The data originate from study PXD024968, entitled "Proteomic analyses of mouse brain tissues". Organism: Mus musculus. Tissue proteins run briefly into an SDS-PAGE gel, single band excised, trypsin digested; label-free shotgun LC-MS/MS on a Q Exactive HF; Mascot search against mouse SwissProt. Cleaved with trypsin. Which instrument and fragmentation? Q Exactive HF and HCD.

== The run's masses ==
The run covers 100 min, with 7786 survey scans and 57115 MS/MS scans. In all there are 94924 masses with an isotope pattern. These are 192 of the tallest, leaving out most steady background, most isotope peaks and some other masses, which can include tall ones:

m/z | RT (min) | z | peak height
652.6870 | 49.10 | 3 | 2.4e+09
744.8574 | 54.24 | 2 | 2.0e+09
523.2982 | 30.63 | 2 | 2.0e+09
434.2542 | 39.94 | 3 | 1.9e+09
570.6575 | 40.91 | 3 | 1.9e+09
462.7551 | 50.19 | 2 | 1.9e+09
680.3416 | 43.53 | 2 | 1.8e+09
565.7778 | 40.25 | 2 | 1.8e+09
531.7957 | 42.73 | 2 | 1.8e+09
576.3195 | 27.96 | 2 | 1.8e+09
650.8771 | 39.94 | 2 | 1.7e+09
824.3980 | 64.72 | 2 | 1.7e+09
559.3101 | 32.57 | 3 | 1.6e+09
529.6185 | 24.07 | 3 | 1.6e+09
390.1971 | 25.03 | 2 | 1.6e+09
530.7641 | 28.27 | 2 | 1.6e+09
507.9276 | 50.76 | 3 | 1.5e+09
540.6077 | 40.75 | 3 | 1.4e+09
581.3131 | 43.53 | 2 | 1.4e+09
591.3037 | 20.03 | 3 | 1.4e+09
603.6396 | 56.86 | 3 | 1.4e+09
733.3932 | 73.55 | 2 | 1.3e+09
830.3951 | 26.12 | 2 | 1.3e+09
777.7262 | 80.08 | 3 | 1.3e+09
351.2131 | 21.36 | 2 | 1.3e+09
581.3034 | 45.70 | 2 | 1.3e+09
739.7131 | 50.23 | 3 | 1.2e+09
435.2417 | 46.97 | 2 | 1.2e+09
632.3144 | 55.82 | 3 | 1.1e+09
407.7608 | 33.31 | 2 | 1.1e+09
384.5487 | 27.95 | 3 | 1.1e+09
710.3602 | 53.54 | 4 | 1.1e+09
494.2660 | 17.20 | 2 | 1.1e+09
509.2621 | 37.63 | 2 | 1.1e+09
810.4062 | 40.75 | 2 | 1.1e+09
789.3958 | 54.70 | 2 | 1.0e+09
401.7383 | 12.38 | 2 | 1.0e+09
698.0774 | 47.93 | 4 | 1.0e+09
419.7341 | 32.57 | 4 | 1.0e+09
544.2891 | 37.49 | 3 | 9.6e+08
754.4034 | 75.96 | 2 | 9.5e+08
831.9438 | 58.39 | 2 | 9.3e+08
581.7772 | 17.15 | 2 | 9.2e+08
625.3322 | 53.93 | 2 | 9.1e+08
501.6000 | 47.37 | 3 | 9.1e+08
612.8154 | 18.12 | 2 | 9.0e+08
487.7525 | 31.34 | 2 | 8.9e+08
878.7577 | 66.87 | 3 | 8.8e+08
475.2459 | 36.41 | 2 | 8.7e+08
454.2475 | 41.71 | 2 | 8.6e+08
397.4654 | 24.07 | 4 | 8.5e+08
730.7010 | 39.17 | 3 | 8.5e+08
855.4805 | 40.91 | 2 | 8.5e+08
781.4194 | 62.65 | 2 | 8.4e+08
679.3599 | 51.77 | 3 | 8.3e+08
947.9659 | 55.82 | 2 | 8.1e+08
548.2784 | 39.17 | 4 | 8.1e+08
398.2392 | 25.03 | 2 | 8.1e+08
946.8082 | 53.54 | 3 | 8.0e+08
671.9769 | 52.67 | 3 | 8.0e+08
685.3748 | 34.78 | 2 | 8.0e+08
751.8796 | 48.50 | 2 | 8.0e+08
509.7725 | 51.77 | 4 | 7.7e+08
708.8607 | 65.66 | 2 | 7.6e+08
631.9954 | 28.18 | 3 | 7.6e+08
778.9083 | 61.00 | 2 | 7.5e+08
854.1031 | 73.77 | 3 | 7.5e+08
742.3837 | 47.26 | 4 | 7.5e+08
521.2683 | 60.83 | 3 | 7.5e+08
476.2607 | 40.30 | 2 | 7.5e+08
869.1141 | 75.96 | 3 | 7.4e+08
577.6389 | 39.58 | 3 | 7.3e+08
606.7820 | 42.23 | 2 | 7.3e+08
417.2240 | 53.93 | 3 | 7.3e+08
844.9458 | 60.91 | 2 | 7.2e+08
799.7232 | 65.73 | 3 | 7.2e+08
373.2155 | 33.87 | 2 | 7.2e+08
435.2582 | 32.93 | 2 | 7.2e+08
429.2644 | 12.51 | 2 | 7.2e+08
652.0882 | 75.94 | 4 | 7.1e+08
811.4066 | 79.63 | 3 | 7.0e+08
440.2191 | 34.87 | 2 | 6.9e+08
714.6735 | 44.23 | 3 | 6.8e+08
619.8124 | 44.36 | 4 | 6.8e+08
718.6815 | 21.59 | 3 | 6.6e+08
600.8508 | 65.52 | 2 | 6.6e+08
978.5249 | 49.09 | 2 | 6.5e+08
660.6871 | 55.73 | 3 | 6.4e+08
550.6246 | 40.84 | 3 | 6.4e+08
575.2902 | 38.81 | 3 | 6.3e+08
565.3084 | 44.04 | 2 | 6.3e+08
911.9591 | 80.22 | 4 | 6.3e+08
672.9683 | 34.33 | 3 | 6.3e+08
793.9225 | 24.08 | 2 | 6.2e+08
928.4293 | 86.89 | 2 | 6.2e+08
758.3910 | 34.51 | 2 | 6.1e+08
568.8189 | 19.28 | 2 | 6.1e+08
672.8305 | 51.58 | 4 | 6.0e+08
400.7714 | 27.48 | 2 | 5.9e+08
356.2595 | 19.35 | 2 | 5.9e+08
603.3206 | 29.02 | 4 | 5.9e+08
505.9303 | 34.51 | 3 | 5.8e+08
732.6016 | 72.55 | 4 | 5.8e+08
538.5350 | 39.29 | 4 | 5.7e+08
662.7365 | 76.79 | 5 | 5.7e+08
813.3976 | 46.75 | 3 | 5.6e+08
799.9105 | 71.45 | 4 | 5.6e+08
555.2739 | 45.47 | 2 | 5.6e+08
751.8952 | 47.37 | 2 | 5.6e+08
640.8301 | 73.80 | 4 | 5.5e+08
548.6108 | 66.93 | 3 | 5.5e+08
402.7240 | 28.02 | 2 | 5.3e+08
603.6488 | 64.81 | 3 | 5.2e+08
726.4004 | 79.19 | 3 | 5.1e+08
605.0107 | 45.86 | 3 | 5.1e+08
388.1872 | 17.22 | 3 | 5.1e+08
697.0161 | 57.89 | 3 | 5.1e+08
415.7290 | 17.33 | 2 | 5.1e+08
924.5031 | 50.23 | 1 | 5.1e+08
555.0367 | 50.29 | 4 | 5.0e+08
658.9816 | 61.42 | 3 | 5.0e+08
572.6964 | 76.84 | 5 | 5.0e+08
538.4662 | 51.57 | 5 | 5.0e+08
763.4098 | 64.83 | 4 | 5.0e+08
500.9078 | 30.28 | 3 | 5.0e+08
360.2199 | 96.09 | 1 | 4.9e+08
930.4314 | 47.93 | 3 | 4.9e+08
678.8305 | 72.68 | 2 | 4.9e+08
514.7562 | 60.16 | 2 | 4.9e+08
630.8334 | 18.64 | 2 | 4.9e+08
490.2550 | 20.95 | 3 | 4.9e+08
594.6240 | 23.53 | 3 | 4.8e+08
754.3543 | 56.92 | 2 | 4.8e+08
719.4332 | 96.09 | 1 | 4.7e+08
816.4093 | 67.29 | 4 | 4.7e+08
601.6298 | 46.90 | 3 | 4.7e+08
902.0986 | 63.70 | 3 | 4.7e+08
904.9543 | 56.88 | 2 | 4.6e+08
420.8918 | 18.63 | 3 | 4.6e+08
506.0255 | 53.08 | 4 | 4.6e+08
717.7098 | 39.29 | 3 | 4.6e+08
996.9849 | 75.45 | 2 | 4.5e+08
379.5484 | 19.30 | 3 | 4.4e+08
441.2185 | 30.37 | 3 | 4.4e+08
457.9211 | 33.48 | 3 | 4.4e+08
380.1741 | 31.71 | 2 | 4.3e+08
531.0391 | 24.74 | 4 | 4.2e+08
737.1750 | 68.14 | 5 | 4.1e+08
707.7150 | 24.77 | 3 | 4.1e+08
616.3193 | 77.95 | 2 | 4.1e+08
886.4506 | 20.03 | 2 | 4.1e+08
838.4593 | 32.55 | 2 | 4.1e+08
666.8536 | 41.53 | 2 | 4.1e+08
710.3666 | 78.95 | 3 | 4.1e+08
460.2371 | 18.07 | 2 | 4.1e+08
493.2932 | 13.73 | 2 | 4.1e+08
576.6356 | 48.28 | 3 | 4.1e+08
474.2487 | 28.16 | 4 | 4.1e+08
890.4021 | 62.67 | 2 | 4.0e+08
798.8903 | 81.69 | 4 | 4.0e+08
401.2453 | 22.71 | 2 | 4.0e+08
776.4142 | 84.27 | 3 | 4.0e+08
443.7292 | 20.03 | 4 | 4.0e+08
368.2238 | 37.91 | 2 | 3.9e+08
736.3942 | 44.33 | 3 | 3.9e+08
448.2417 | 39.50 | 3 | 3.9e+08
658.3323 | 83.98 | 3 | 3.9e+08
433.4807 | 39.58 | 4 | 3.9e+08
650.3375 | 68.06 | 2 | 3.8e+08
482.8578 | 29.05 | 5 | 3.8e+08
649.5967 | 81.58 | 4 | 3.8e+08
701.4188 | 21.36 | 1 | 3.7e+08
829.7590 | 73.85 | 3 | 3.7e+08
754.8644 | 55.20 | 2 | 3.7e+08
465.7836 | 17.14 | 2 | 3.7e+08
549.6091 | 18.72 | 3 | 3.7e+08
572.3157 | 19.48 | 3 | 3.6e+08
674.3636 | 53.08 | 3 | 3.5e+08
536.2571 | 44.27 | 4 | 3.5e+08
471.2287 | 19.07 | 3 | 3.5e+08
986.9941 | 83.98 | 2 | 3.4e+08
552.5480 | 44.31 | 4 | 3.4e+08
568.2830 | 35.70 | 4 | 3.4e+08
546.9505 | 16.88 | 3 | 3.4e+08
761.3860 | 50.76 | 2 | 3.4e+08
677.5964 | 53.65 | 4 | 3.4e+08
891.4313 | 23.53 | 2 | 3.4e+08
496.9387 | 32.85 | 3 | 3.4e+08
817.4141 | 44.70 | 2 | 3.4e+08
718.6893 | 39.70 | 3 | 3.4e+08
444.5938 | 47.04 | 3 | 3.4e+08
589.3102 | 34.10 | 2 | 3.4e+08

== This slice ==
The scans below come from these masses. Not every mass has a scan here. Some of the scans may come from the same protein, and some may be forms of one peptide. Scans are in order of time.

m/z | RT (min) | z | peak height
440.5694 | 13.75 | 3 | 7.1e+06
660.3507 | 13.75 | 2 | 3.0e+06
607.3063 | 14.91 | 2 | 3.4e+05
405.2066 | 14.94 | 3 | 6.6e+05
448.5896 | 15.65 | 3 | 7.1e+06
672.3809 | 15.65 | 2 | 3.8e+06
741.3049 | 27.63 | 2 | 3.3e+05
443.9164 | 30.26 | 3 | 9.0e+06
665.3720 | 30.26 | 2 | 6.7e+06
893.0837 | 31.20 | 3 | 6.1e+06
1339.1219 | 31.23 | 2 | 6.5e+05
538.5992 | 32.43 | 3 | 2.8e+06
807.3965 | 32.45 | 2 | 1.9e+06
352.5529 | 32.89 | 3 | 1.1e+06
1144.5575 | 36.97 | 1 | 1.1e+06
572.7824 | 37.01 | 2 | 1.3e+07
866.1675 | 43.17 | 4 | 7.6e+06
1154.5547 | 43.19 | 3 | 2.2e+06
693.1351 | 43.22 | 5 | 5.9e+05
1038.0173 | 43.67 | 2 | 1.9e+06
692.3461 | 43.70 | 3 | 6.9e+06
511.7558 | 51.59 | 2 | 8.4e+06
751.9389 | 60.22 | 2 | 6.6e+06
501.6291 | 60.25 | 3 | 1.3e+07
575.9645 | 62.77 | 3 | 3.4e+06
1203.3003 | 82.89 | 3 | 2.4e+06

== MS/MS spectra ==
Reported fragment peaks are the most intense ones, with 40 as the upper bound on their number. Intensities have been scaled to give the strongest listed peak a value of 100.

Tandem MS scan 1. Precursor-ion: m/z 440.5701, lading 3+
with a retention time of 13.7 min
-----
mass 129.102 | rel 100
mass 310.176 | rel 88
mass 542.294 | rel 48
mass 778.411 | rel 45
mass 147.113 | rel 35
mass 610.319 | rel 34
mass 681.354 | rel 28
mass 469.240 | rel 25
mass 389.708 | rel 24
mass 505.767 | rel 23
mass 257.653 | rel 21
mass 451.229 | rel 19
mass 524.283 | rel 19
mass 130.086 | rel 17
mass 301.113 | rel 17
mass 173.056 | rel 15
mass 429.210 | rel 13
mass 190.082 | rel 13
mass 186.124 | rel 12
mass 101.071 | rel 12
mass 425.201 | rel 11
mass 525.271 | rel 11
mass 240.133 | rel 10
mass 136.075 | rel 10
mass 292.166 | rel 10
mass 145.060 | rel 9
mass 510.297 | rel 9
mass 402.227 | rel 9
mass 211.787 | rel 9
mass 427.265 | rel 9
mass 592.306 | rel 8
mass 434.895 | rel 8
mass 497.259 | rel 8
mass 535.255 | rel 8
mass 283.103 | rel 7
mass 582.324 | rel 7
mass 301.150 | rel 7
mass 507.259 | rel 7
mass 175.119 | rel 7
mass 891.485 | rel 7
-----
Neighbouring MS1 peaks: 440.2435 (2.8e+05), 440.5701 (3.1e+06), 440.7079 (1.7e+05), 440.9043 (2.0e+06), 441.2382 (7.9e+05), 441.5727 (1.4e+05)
Top hit: DGQKLPAGKDYK (0.99)
Annotated peaks:
101.071 imm(Q)
129.102 y1-H2O
130.086 y1-NH3
136.075 imm(Y)
145.060 a2
147.113 y1
173.056 b2
186.124 int GK
283.103 b3-H2O
292.166 y2-H2O
301.113 b3
301.150 int GKD
310.176 y2
389.708 y7^2
402.227 y11^3
425.201 y3
427.265 int GQKL
429.210 b4
434.895 parent-NH3^3
469.240 int PAGKD
497.259 b10-NH3^2
505.767 b10^2
510.297 y9^2
524.283 b5-H2O
525.271 b5-NH3
542.294 b5
592.306 y5-H2O
610.319 y5
681.354 y6
778.411 y7
891.485 y8

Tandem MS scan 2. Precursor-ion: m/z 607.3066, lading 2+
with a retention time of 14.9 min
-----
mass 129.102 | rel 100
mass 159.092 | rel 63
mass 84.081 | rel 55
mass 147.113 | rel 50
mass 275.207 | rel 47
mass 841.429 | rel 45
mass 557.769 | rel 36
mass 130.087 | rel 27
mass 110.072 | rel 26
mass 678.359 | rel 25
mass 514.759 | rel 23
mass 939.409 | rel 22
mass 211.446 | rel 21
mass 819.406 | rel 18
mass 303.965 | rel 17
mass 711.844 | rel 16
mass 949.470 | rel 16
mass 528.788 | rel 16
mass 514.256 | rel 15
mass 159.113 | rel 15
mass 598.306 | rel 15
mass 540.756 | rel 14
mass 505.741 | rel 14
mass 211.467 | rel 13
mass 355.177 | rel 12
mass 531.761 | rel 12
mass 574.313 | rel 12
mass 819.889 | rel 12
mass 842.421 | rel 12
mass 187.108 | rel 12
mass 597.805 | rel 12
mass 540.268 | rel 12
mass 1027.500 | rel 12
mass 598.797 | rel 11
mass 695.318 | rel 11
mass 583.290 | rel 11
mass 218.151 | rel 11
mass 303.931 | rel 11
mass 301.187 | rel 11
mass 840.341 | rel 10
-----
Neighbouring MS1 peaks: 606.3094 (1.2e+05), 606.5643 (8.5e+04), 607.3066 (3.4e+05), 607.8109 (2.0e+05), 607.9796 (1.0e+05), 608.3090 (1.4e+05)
Top hit: VSWYC[Carbamidomethyl]KDKK (0.99)
Annotated peaks:
84.081 imm(K-NH3)
129.102 y1-H2O
130.087 y1-NH3
147.113 y1
159.092 imm(W)
159.113 a2
187.108 b2
275.207 y2
355.177 b3-H2O
505.741 y7-NH3^2
514.256 y7^2
557.769 y8^2
598.306 parent-H2O^2
598.797 parent-NH3^2
678.359 y5
841.429 y6
939.409 b7
1027.500 y7

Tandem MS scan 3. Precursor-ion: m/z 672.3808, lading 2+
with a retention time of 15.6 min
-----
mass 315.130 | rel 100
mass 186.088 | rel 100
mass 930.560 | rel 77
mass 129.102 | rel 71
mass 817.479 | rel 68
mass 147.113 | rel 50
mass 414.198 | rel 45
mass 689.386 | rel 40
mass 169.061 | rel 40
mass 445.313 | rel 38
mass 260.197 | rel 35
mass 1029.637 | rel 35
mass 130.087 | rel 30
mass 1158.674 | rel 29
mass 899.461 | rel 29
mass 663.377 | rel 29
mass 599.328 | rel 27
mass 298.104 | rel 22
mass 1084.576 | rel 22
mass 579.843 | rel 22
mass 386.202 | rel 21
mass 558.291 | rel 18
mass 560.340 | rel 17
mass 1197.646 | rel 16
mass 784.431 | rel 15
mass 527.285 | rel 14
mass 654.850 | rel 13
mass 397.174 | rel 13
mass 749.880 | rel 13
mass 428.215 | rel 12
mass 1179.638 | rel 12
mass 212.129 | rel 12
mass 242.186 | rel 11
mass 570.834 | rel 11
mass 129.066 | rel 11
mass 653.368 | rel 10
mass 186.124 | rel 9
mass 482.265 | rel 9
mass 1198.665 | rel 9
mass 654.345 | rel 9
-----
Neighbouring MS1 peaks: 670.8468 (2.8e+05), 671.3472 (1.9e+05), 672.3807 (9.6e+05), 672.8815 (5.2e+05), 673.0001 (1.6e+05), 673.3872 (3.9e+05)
Top hit: GQEVIKEDGKIK (0.99)
Annotated peaks:
129.102 y1-H2O
130.087 y1-NH3
147.113 y1
169.061 b2-NH3
186.088 b2
186.124 int GK
242.186 y2-H2O
260.197 y2
298.104 b3-NH3
315.130 b3
386.202 a4
397.174 b4-NH3
414.198 b4
445.313 y4
527.285 b5
560.340 y5
570.834 y10-H2O^2
579.843 y10^2
599.328 b11^2
663.377 parent-H2O^2
689.386 y6
784.431 b7
817.479 y7
930.560 y8
1029.637 y9
1084.576 b10
1158.674 y10
1179.638 b11-H2O
1197.646 b11

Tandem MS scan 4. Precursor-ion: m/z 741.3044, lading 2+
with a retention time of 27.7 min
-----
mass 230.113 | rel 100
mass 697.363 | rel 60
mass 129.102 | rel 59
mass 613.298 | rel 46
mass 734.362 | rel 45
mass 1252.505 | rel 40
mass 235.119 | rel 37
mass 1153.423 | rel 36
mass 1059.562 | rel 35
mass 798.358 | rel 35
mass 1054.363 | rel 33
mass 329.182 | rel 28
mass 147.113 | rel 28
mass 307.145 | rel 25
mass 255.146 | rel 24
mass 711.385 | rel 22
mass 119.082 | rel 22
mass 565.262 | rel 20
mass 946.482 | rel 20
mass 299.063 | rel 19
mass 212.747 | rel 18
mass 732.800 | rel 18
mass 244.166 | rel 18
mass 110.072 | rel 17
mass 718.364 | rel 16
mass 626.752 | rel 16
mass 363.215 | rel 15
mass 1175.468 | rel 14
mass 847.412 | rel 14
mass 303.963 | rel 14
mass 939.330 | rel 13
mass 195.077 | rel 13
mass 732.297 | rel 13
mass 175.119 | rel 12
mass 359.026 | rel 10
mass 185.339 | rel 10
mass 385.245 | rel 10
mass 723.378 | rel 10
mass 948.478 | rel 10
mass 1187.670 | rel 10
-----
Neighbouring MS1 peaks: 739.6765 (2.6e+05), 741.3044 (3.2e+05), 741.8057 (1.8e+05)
Top hit: TQVVDC[Carbamidomethyl]GEYTC[Carbamidomethyl]K and a sodium ion in place of a proton (+21.982 Da), position not fixed by the fragments (0.90)
Annotated peaks:
129.102 y1-H2O
147.113 y1
230.113 b2
307.145 y2
329.182 b3
626.752 y10^2
732.297 parent-H2O^2
732.800 parent-NH3^2
939.330 y7
1054.363 y8
1153.423 y9
1175.468 b10
1252.505 y10

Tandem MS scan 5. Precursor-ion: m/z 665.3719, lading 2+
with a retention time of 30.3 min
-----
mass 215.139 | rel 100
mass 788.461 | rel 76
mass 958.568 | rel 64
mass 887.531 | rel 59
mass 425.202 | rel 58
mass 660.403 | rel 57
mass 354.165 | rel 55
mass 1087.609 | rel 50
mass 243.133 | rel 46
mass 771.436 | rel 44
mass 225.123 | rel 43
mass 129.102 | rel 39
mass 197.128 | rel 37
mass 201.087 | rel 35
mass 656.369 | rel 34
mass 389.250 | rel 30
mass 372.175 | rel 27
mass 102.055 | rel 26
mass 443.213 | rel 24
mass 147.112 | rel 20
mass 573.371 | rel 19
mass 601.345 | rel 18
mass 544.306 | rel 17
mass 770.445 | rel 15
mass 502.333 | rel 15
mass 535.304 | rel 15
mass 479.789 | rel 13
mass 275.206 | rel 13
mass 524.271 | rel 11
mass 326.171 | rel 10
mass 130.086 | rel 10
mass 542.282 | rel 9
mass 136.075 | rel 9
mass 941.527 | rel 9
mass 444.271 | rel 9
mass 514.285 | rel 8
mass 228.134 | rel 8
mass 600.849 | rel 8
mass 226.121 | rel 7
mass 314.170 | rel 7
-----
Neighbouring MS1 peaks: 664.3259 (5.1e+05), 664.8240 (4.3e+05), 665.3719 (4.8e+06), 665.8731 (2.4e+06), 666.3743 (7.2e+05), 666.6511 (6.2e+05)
Top hit: ELEAVQSAINKK (0.99)
Annotated peaks:
102.055 a1
129.102 y1-H2O
130.086 y1-NH3
147.112 y1
201.087 int EA
215.139 a2
225.123 b2-H2O
228.134 int VQ
243.133 b2
275.206 y2
314.170 int LEA
354.165 b3-H2O
372.175 b3
389.250 y3
425.202 b4-H2O
443.213 b4
444.271 y8^2
479.789 y9^2
502.333 y4
514.285 a5
524.271 b5-H2O
535.304 y10-H2O^2
542.282 b5
544.306 y10^2
573.371 y5
600.849 y11^2
656.369 parent-H2O^2
660.403 y6
770.445 y7-H2O
771.436 y7-NH3
788.461 y7
887.531 y8
958.568 y9
1087.609 y10

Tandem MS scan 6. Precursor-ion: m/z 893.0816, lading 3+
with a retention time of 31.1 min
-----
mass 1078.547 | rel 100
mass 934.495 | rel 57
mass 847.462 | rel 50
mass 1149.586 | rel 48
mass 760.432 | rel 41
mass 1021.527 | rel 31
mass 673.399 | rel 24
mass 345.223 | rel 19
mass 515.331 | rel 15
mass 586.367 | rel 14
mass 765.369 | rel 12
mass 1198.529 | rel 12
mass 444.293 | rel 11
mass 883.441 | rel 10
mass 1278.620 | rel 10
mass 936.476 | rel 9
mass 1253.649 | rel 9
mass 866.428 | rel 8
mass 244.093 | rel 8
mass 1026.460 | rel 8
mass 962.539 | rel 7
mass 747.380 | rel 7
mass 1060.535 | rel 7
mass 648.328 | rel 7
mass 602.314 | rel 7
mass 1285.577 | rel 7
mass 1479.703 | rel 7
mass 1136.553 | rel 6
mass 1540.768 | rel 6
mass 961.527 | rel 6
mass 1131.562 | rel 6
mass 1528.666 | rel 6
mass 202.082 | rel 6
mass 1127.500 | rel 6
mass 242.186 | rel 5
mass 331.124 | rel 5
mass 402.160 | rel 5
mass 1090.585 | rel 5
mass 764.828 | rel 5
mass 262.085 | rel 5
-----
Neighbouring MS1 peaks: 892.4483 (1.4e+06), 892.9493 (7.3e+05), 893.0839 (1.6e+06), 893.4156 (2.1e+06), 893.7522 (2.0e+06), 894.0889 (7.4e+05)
Top hit: LKDSGTYTC[Carbamidomethyl]TASNEAGSSSSSAAVAVR (0.99)
Annotated peaks:
202.082 int SN
242.186 b2
244.093 int NE
262.085 int TC[Carbamidomethyl]
331.124 int SNE
345.223 y3
402.160 int ASNE
444.293 y4
515.331 y5
586.367 y6
602.314 b6
673.399 y7
760.432 y8
764.828 b14^2
765.369 b7
847.462 y9
866.428 b8
934.495 y10
1021.527 y11
1026.460 b9
1060.535 y12-H2O
1078.547 y12
1127.500 b10
1131.562 y13-H2O
1149.586 y13
1198.529 b11
1278.620 y14
1285.577 b12
1479.703 y16
1528.666 b14

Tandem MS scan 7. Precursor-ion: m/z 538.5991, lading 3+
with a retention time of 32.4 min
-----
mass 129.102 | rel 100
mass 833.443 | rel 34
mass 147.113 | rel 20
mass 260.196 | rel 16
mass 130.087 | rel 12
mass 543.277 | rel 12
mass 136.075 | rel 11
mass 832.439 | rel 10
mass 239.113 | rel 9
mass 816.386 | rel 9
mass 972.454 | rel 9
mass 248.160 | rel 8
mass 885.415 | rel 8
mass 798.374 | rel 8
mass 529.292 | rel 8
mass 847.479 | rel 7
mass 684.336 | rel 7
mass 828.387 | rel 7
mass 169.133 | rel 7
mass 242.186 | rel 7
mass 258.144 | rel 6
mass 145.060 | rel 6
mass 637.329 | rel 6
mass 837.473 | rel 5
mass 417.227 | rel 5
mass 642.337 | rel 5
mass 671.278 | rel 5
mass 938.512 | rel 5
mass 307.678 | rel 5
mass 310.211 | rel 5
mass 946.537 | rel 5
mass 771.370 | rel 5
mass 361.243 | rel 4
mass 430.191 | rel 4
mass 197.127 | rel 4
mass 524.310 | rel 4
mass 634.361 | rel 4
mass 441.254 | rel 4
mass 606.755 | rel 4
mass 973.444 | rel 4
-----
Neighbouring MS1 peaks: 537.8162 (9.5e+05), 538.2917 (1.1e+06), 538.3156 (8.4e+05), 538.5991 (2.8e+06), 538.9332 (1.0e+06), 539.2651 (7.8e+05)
Top hit: GDKELVSGGSC[Carbamidomethyl]YITK (0.99)
Annotated peaks:
129.102 y1-H2O
130.087 y1-NH3
136.075 imm(Y)
145.060 a2
147.113 y1
248.160 y2
361.243 y3
430.191 b4
524.310 y4
543.277 b5
642.337 b6
684.336 y5
771.370 y6
828.387 y7
885.415 y8
972.454 y9

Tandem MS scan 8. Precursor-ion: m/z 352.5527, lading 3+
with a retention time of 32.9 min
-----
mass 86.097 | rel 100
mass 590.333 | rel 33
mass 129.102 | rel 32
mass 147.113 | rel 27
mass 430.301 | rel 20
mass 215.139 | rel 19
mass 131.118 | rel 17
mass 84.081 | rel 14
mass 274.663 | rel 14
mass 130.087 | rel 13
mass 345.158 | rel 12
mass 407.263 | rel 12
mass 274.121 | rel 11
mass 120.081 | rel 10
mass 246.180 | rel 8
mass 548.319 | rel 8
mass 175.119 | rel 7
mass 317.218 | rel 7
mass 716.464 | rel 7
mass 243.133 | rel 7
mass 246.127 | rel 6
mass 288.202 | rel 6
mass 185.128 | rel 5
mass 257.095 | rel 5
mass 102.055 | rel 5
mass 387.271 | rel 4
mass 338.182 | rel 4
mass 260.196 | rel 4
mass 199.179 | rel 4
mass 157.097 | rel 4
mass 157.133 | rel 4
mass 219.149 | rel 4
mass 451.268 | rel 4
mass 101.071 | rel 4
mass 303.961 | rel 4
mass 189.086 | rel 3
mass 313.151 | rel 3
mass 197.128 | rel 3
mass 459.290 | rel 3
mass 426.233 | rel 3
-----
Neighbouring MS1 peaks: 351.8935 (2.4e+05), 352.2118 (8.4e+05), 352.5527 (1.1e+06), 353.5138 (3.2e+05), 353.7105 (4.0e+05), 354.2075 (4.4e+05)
Top hit: LEPSQLLKK (0.90)
Annotated peaks:
84.081 imm(K-NH3)
86.097 imm(L/I)
101.071 imm(Q)
102.055 imm(E)
129.102 y1-H2O
130.087 y1-NH3
147.113 y1
215.139 a2
243.133 b2
313.151 int PSQ
407.263 y7^2
426.233 int PSQL
716.464 y6

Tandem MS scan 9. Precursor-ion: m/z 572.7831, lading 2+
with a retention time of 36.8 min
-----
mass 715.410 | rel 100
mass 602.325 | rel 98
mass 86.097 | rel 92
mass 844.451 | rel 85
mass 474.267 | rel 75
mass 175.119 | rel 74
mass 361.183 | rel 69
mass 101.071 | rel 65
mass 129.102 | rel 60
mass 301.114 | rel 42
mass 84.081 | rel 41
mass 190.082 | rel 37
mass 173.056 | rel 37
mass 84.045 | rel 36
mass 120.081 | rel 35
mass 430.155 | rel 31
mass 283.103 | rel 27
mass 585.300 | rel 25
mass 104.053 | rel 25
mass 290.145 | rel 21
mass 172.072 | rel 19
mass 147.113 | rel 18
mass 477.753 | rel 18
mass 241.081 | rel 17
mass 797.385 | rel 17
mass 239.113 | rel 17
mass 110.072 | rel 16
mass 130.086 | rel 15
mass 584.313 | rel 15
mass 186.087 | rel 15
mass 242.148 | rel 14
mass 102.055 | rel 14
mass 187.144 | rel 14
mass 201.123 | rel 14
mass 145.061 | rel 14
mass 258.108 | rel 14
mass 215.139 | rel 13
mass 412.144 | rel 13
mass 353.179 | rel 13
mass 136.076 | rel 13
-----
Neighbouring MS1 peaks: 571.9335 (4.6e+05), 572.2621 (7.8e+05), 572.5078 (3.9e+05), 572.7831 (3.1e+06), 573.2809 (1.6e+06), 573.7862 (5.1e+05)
Top hit: DGQELQIADR (0.99)
Annotated peaks:
84.045 imm(E-H2O)
86.097 imm(L/I)
101.071 imm(Q)
102.055 imm(E)
145.061 a2
173.056 b2
175.119 y1
186.087 int GQ
242.148 int LQ
258.108 int QE
283.103 b3-H2O
290.145 y2
301.114 b3
361.183 y3
412.144 b4-H2O
430.155 b4
474.267 y4
477.753 y8-H2O^2
584.313 y5-H2O
585.300 y5-NH3
602.325 y5
715.410 y6
844.451 y7

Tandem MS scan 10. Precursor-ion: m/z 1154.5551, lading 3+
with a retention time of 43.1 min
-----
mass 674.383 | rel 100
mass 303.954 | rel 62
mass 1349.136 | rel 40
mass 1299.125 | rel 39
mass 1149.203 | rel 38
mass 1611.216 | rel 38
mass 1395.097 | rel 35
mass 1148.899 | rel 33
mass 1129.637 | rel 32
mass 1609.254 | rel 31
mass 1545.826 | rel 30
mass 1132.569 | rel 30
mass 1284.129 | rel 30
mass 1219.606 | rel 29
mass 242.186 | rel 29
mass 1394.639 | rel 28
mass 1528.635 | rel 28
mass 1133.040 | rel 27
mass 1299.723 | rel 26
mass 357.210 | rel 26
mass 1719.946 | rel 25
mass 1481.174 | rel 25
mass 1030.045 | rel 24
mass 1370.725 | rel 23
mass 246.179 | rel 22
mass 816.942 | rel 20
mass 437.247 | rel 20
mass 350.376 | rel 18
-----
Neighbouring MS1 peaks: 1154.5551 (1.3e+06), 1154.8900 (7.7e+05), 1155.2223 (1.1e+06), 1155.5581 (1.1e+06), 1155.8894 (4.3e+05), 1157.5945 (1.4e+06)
Compared with scan 6, the neutral mass is about 784.42 Da heavier. Recurring here: that scan's b2 and b14. Moved by the same mass: that scan's y3 to 1129.637 (y10 here), y5 to 1299.723 (y12 here).
Top hit: LKDSGTYTC[Carbamidomethyl]TASNEAGSSSSSAAVAVREPPSFVK (0.90)
Annotated peaks:
242.186 b2
246.179 y2
357.210 b3
674.383 y6
1129.637 y10
1132.569 y23^2
1148.899 parent-NH3^3
1299.723 y12
1349.136 y27^2
1394.639 b28^2
1481.174 y29^2
1528.635 b14

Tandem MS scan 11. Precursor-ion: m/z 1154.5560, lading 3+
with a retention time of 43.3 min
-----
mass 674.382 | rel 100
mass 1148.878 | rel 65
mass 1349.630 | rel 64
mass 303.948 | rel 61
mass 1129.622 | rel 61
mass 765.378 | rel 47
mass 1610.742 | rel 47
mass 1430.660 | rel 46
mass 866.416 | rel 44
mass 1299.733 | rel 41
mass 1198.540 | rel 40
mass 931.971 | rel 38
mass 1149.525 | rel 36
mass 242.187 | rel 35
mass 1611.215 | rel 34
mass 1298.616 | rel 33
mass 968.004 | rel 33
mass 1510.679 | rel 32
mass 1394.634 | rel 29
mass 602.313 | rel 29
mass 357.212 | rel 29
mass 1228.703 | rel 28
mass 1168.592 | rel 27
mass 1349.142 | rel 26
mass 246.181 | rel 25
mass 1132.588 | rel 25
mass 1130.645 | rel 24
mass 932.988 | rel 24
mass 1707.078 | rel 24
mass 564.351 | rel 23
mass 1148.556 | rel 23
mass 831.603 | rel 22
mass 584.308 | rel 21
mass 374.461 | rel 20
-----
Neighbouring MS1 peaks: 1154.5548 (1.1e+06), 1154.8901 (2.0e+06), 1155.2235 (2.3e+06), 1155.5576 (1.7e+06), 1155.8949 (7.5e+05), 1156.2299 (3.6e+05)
Same precursor as scan 10 and at about the same time. The peaks in common include scan 10's b2, b3, b28^2, y2, y6, y10, y12 and y27^2.
Top hit: LKDSGTYTC[Carbamidomethyl]TASNEAGSSSSSAAVAVREPPSFVK (0.90)
Annotated peaks:
242.187 b2
246.181 y2
357.212 b3
584.308 b6-H2O
602.313 b6
674.382 y6
765.378 b7
866.416 b8
931.971 y19^2
1129.622 y10
1148.556 parent-H2O^3
1148.878 parent-NH3^3
1198.540 b11
1228.703 y11
1298.616 y26^2
1299.733 y12
1349.142 y27^2
1394.634 b28^2
1430.660 y28^2
1610.742 y32^2

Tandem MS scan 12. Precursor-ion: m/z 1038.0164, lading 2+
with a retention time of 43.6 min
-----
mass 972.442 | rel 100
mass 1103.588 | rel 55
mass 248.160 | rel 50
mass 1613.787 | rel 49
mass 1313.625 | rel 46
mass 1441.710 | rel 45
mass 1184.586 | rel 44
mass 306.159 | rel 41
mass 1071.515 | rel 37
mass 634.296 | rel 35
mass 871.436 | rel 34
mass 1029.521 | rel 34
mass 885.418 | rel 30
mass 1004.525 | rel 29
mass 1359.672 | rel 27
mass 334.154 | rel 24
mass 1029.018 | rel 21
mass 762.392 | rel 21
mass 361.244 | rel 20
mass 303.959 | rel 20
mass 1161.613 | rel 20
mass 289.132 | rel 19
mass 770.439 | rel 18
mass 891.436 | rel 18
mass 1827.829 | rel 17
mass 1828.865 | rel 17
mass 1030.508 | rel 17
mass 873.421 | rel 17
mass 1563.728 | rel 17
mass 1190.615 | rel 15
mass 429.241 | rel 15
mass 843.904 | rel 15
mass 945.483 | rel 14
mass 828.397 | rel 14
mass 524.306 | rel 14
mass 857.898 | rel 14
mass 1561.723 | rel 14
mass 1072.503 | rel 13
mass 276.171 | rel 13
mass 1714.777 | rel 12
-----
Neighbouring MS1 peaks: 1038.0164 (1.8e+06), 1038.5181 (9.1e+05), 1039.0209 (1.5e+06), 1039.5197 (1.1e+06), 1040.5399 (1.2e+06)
Relative to scan 7, the neutral mass is about 461.24 Da heavier. Shared peaks include that scan's y2, y3, y4, y7, y8 and y9. Shifted by that mass: scan 7's b4 to 891.436 (b7 here), b5 to 1004.525 (b8 here), b6 to 1103.588 (b9 here).
Top hit: WFKGDKELVSGGSC[Carbamidomethyl]YITK (0.99)
Annotated peaks:
248.160 y2
276.171 int FK
306.159 a2
334.154 b2
361.244 y3
524.306 y4
634.296 b5
762.392 b6
828.397 y7
857.898 b15^2
871.436 y16^2
873.421 b7-H2O
885.418 y8
891.436 b7
972.442 y9
1004.525 b8
1029.018 parent-H2O^2
1029.521 parent-H2O^2 M+1
1071.515 y10
1103.588 b9
1184.586 y11
1190.615 b10
1313.625 y12
1441.710 y13
1613.787 y15
1714.777 b15

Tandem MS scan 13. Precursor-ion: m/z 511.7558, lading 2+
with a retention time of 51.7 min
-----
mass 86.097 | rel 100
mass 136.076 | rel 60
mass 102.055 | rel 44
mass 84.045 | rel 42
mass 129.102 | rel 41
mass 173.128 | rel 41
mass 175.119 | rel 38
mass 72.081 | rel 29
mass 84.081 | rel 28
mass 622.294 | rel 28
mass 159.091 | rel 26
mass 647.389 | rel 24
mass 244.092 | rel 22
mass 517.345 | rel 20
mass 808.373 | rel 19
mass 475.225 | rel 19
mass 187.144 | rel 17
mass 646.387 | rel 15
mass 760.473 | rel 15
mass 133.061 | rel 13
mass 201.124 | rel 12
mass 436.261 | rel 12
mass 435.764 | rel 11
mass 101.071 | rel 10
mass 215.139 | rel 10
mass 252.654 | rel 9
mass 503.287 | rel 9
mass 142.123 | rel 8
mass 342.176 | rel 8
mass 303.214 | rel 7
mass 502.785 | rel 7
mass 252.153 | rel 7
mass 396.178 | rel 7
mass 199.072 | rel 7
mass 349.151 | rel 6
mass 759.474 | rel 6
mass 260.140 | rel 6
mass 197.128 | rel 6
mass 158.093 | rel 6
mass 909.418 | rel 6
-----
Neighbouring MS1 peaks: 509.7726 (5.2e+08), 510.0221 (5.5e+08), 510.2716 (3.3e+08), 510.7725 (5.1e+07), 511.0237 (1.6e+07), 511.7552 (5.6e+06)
Top hit: ITWFANDR (0.99)
Annotated peaks:
86.097 imm(L/I)
158.093 y1-NH3
159.091 imm(W)
175.119 y1
187.144 a2
197.128 b2-H2O
215.139 b2
396.178 y6-NH3^2
475.225 y4
622.294 y5
808.373 y6
909.418 y7

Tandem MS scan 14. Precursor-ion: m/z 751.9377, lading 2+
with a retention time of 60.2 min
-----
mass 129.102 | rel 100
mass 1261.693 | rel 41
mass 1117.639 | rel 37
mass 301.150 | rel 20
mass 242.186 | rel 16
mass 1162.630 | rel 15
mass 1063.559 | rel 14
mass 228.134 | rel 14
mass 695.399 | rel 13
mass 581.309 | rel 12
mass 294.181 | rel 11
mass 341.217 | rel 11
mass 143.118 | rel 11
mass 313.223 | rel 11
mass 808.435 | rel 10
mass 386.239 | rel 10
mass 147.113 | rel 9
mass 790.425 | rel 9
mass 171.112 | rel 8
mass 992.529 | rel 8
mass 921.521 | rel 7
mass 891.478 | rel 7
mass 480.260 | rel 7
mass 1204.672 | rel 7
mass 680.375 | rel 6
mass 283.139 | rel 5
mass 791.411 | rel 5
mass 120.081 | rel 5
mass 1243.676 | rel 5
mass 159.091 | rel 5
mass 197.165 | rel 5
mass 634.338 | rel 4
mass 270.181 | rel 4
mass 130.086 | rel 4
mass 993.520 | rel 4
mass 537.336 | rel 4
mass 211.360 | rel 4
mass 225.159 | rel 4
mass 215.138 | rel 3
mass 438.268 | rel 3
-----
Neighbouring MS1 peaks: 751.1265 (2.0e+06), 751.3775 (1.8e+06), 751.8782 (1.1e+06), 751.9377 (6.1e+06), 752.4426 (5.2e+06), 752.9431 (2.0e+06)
Top hit: LKGSPVIQVTWFK (0.99)
Annotated peaks:
120.081 imm(F)
129.102 y1-H2O
130.086 y1-NH3
147.113 y1
159.091 imm(W)
225.159 b2-NH3
242.186 b2
294.181 y2
386.239 b4
438.268 int PVIQ
480.260 y3
537.336 int PVIQV
581.309 y4
680.375 y5
695.399 y12^2
790.425 y6-H2O
791.411 y6-NH3
808.435 y6
921.521 y7
1117.639 y9
1204.672 y10
1243.676 y11-H2O
1261.693 y11
Likely interfering peptide: AVGIVATTGVSTEIGK, 2+, precursor 751.92. Ions: b2 171.112, b3 228.134, b4 341.217, y6 634.338, y9 891.478, y10 992.529, y11 1063.559, y12 1162.630

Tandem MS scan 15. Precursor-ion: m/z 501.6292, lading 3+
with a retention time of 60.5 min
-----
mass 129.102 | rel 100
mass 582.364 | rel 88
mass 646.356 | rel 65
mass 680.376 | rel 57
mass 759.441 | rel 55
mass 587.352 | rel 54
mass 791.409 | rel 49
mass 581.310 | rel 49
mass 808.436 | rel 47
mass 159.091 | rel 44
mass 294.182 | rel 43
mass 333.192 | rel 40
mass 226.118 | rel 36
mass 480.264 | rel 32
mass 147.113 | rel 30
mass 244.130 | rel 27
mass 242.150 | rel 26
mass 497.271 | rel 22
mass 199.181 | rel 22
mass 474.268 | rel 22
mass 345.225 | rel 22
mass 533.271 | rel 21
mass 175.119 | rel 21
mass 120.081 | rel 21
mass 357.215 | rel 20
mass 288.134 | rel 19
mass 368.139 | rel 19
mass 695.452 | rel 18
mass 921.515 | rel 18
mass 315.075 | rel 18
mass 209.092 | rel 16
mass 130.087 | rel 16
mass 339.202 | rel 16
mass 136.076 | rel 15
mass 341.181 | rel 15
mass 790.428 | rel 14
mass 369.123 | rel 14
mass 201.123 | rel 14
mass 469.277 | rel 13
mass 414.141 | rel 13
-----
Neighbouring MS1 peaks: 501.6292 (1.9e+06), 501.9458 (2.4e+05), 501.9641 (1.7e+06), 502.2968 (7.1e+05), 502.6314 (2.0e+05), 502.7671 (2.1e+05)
Same neutral mass as scan 14, at another charge and at about the same time. Shared peaks include scan 14's y1, y2, y3, y4, y5, y6 and y7.
Top hit: LKGSPVIQVTWFK (0.99)
Annotated peaks:
120.081 imm(F)
129.102 y1-H2O
130.087 y1-NH3
147.113 y1
159.091 imm(W)
201.123 int VT
242.150 b5^2
288.134 int TW
294.182 y2
341.181 int GSPV
480.264 y3
581.310 y4
582.364 b6
680.376 y5
695.452 b7
790.428 y6-H2O
791.409 y6-NH3
808.436 y6
921.515 y7

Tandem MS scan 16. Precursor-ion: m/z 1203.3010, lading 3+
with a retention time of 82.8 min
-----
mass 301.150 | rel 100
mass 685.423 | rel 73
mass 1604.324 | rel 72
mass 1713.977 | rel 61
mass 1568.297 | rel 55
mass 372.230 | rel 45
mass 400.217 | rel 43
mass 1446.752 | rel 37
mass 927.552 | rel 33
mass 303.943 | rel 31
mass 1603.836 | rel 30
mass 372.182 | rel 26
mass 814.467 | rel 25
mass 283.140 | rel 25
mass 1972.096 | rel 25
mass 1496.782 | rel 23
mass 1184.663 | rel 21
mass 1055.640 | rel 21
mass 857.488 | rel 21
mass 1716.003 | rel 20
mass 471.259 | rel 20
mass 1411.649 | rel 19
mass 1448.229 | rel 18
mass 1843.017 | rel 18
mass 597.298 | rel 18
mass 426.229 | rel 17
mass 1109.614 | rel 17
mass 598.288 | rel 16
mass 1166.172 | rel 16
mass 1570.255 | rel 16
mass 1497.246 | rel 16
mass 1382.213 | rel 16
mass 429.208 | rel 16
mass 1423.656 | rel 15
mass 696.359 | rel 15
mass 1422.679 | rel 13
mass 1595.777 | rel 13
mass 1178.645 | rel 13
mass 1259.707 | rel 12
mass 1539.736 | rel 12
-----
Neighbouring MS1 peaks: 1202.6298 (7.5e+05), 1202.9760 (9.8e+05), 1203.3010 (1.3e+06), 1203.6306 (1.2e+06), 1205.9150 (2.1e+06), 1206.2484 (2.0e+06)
Top hit: VSNVAGSVEC[Carbamidomethyl]SADLFVKEPATFIEKLEPSQLLK via the M+2 peak (0.90)
Annotated peaks:
283.140 b3-H2O
301.150 b3
400.217 b4
471.259 b5
597.298 b7-H2O
598.288 b7-NH3
685.423 y6
696.359 b8-H2O
814.467 y7
857.488 y15^2
927.552 y8
1055.640 y9
1382.213 y24^2
1446.752 y25^2
1568.297 y28^2
1603.836 y29^2
1604.324 y29^2 M+1
1713.977 y15
1843.017 y16

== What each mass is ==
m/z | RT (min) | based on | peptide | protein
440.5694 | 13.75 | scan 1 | DGQKLPAGKDYK | Ttn
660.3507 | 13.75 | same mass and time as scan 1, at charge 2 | DGQKLPAGKDYK | Ttn
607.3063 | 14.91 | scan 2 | VSWYC[Carbamidomethyl]KDKK | Ttn
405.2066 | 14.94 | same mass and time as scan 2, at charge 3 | VSWYC[Carbamidomethyl]KDKK | Ttn
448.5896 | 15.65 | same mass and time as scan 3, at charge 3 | GQEVIKEDGKIK | Ttn
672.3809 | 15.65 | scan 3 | GQEVIKEDGKIK | Ttn
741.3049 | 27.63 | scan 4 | TQVVDC[Carbamidomethyl]GEYTC[Carbamidomethyl]K with a sodium ion in place of a proton (+21.982 Da) (unlocalised) | Ttn
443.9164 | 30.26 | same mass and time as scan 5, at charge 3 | ELEAVQSAINKK | Ttn
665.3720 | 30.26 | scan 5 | ELEAVQSAINKK | Ttn
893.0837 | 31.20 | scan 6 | LKDSGTYTC[Carbamidomethyl]TASNEAGSSSSSAAVAVR | Ttn
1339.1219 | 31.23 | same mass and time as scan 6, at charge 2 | LKDSGTYTC[Carbamidomethyl]TASNEAGSSSSSAAVAVR | Ttn
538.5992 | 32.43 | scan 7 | GDKELVSGGSC[Carbamidomethyl]YITK | Ttn
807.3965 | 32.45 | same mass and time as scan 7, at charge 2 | GDKELVSGGSC[Carbamidomethyl]YITK | Ttn
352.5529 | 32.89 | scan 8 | LEPSQLLKK | Ttn
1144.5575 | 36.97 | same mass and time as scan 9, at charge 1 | DGQELQIADR | Ttn
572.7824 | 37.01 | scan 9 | DGQELQIADR | Ttn
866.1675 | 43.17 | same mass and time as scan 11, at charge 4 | LKDSGTYTC[Carbamidomethyl]TASNEAGSSSSSAAVAVREPPSFVK | Ttn
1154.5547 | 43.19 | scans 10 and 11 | LKDSGTYTC[Carbamidomethyl]TASNEAGSSSSSAAVAVREPPSFVK | Ttn
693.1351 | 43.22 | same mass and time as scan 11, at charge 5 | LKDSGTYTC[Carbamidomethyl]TASNEAGSSSSSAAVAVREPPSFVK | Ttn
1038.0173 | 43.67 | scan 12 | WFKGDKELVSGGSC[Carbamidomethyl]YITK | Ttn
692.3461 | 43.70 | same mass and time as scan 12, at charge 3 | WFKGDKELVSGGSC[Carbamidomethyl]YITK | Ttn
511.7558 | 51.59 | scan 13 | ITWFANDR | Ttn
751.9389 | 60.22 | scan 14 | LKGSPVIQVTWFK | Ttn
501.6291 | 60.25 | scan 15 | LKGSPVIQVTWFK | Ttn
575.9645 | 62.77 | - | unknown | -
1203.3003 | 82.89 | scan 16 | VSNVAGSVEC[Carbamidomethyl]SADLFVKEPATFIEKLEPSQLLK via the M+2 peak | Ttn

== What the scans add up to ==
- Scans 1, 2, 3, 4, 5, 6, 7, 8, 9, 10, 11, 12, 13, 14, 15 and 16: 14 peptides of Titin (Ttn, A2ASS6). These scans cover residues 3099-3108, 3381-3389, 4406-4417, 4537-4548, 4568-4579, 4596-4629, 4649-4661, 4848-4859, 5127-5144, 5168-5201 and 5219-5226 of its 35213 residues.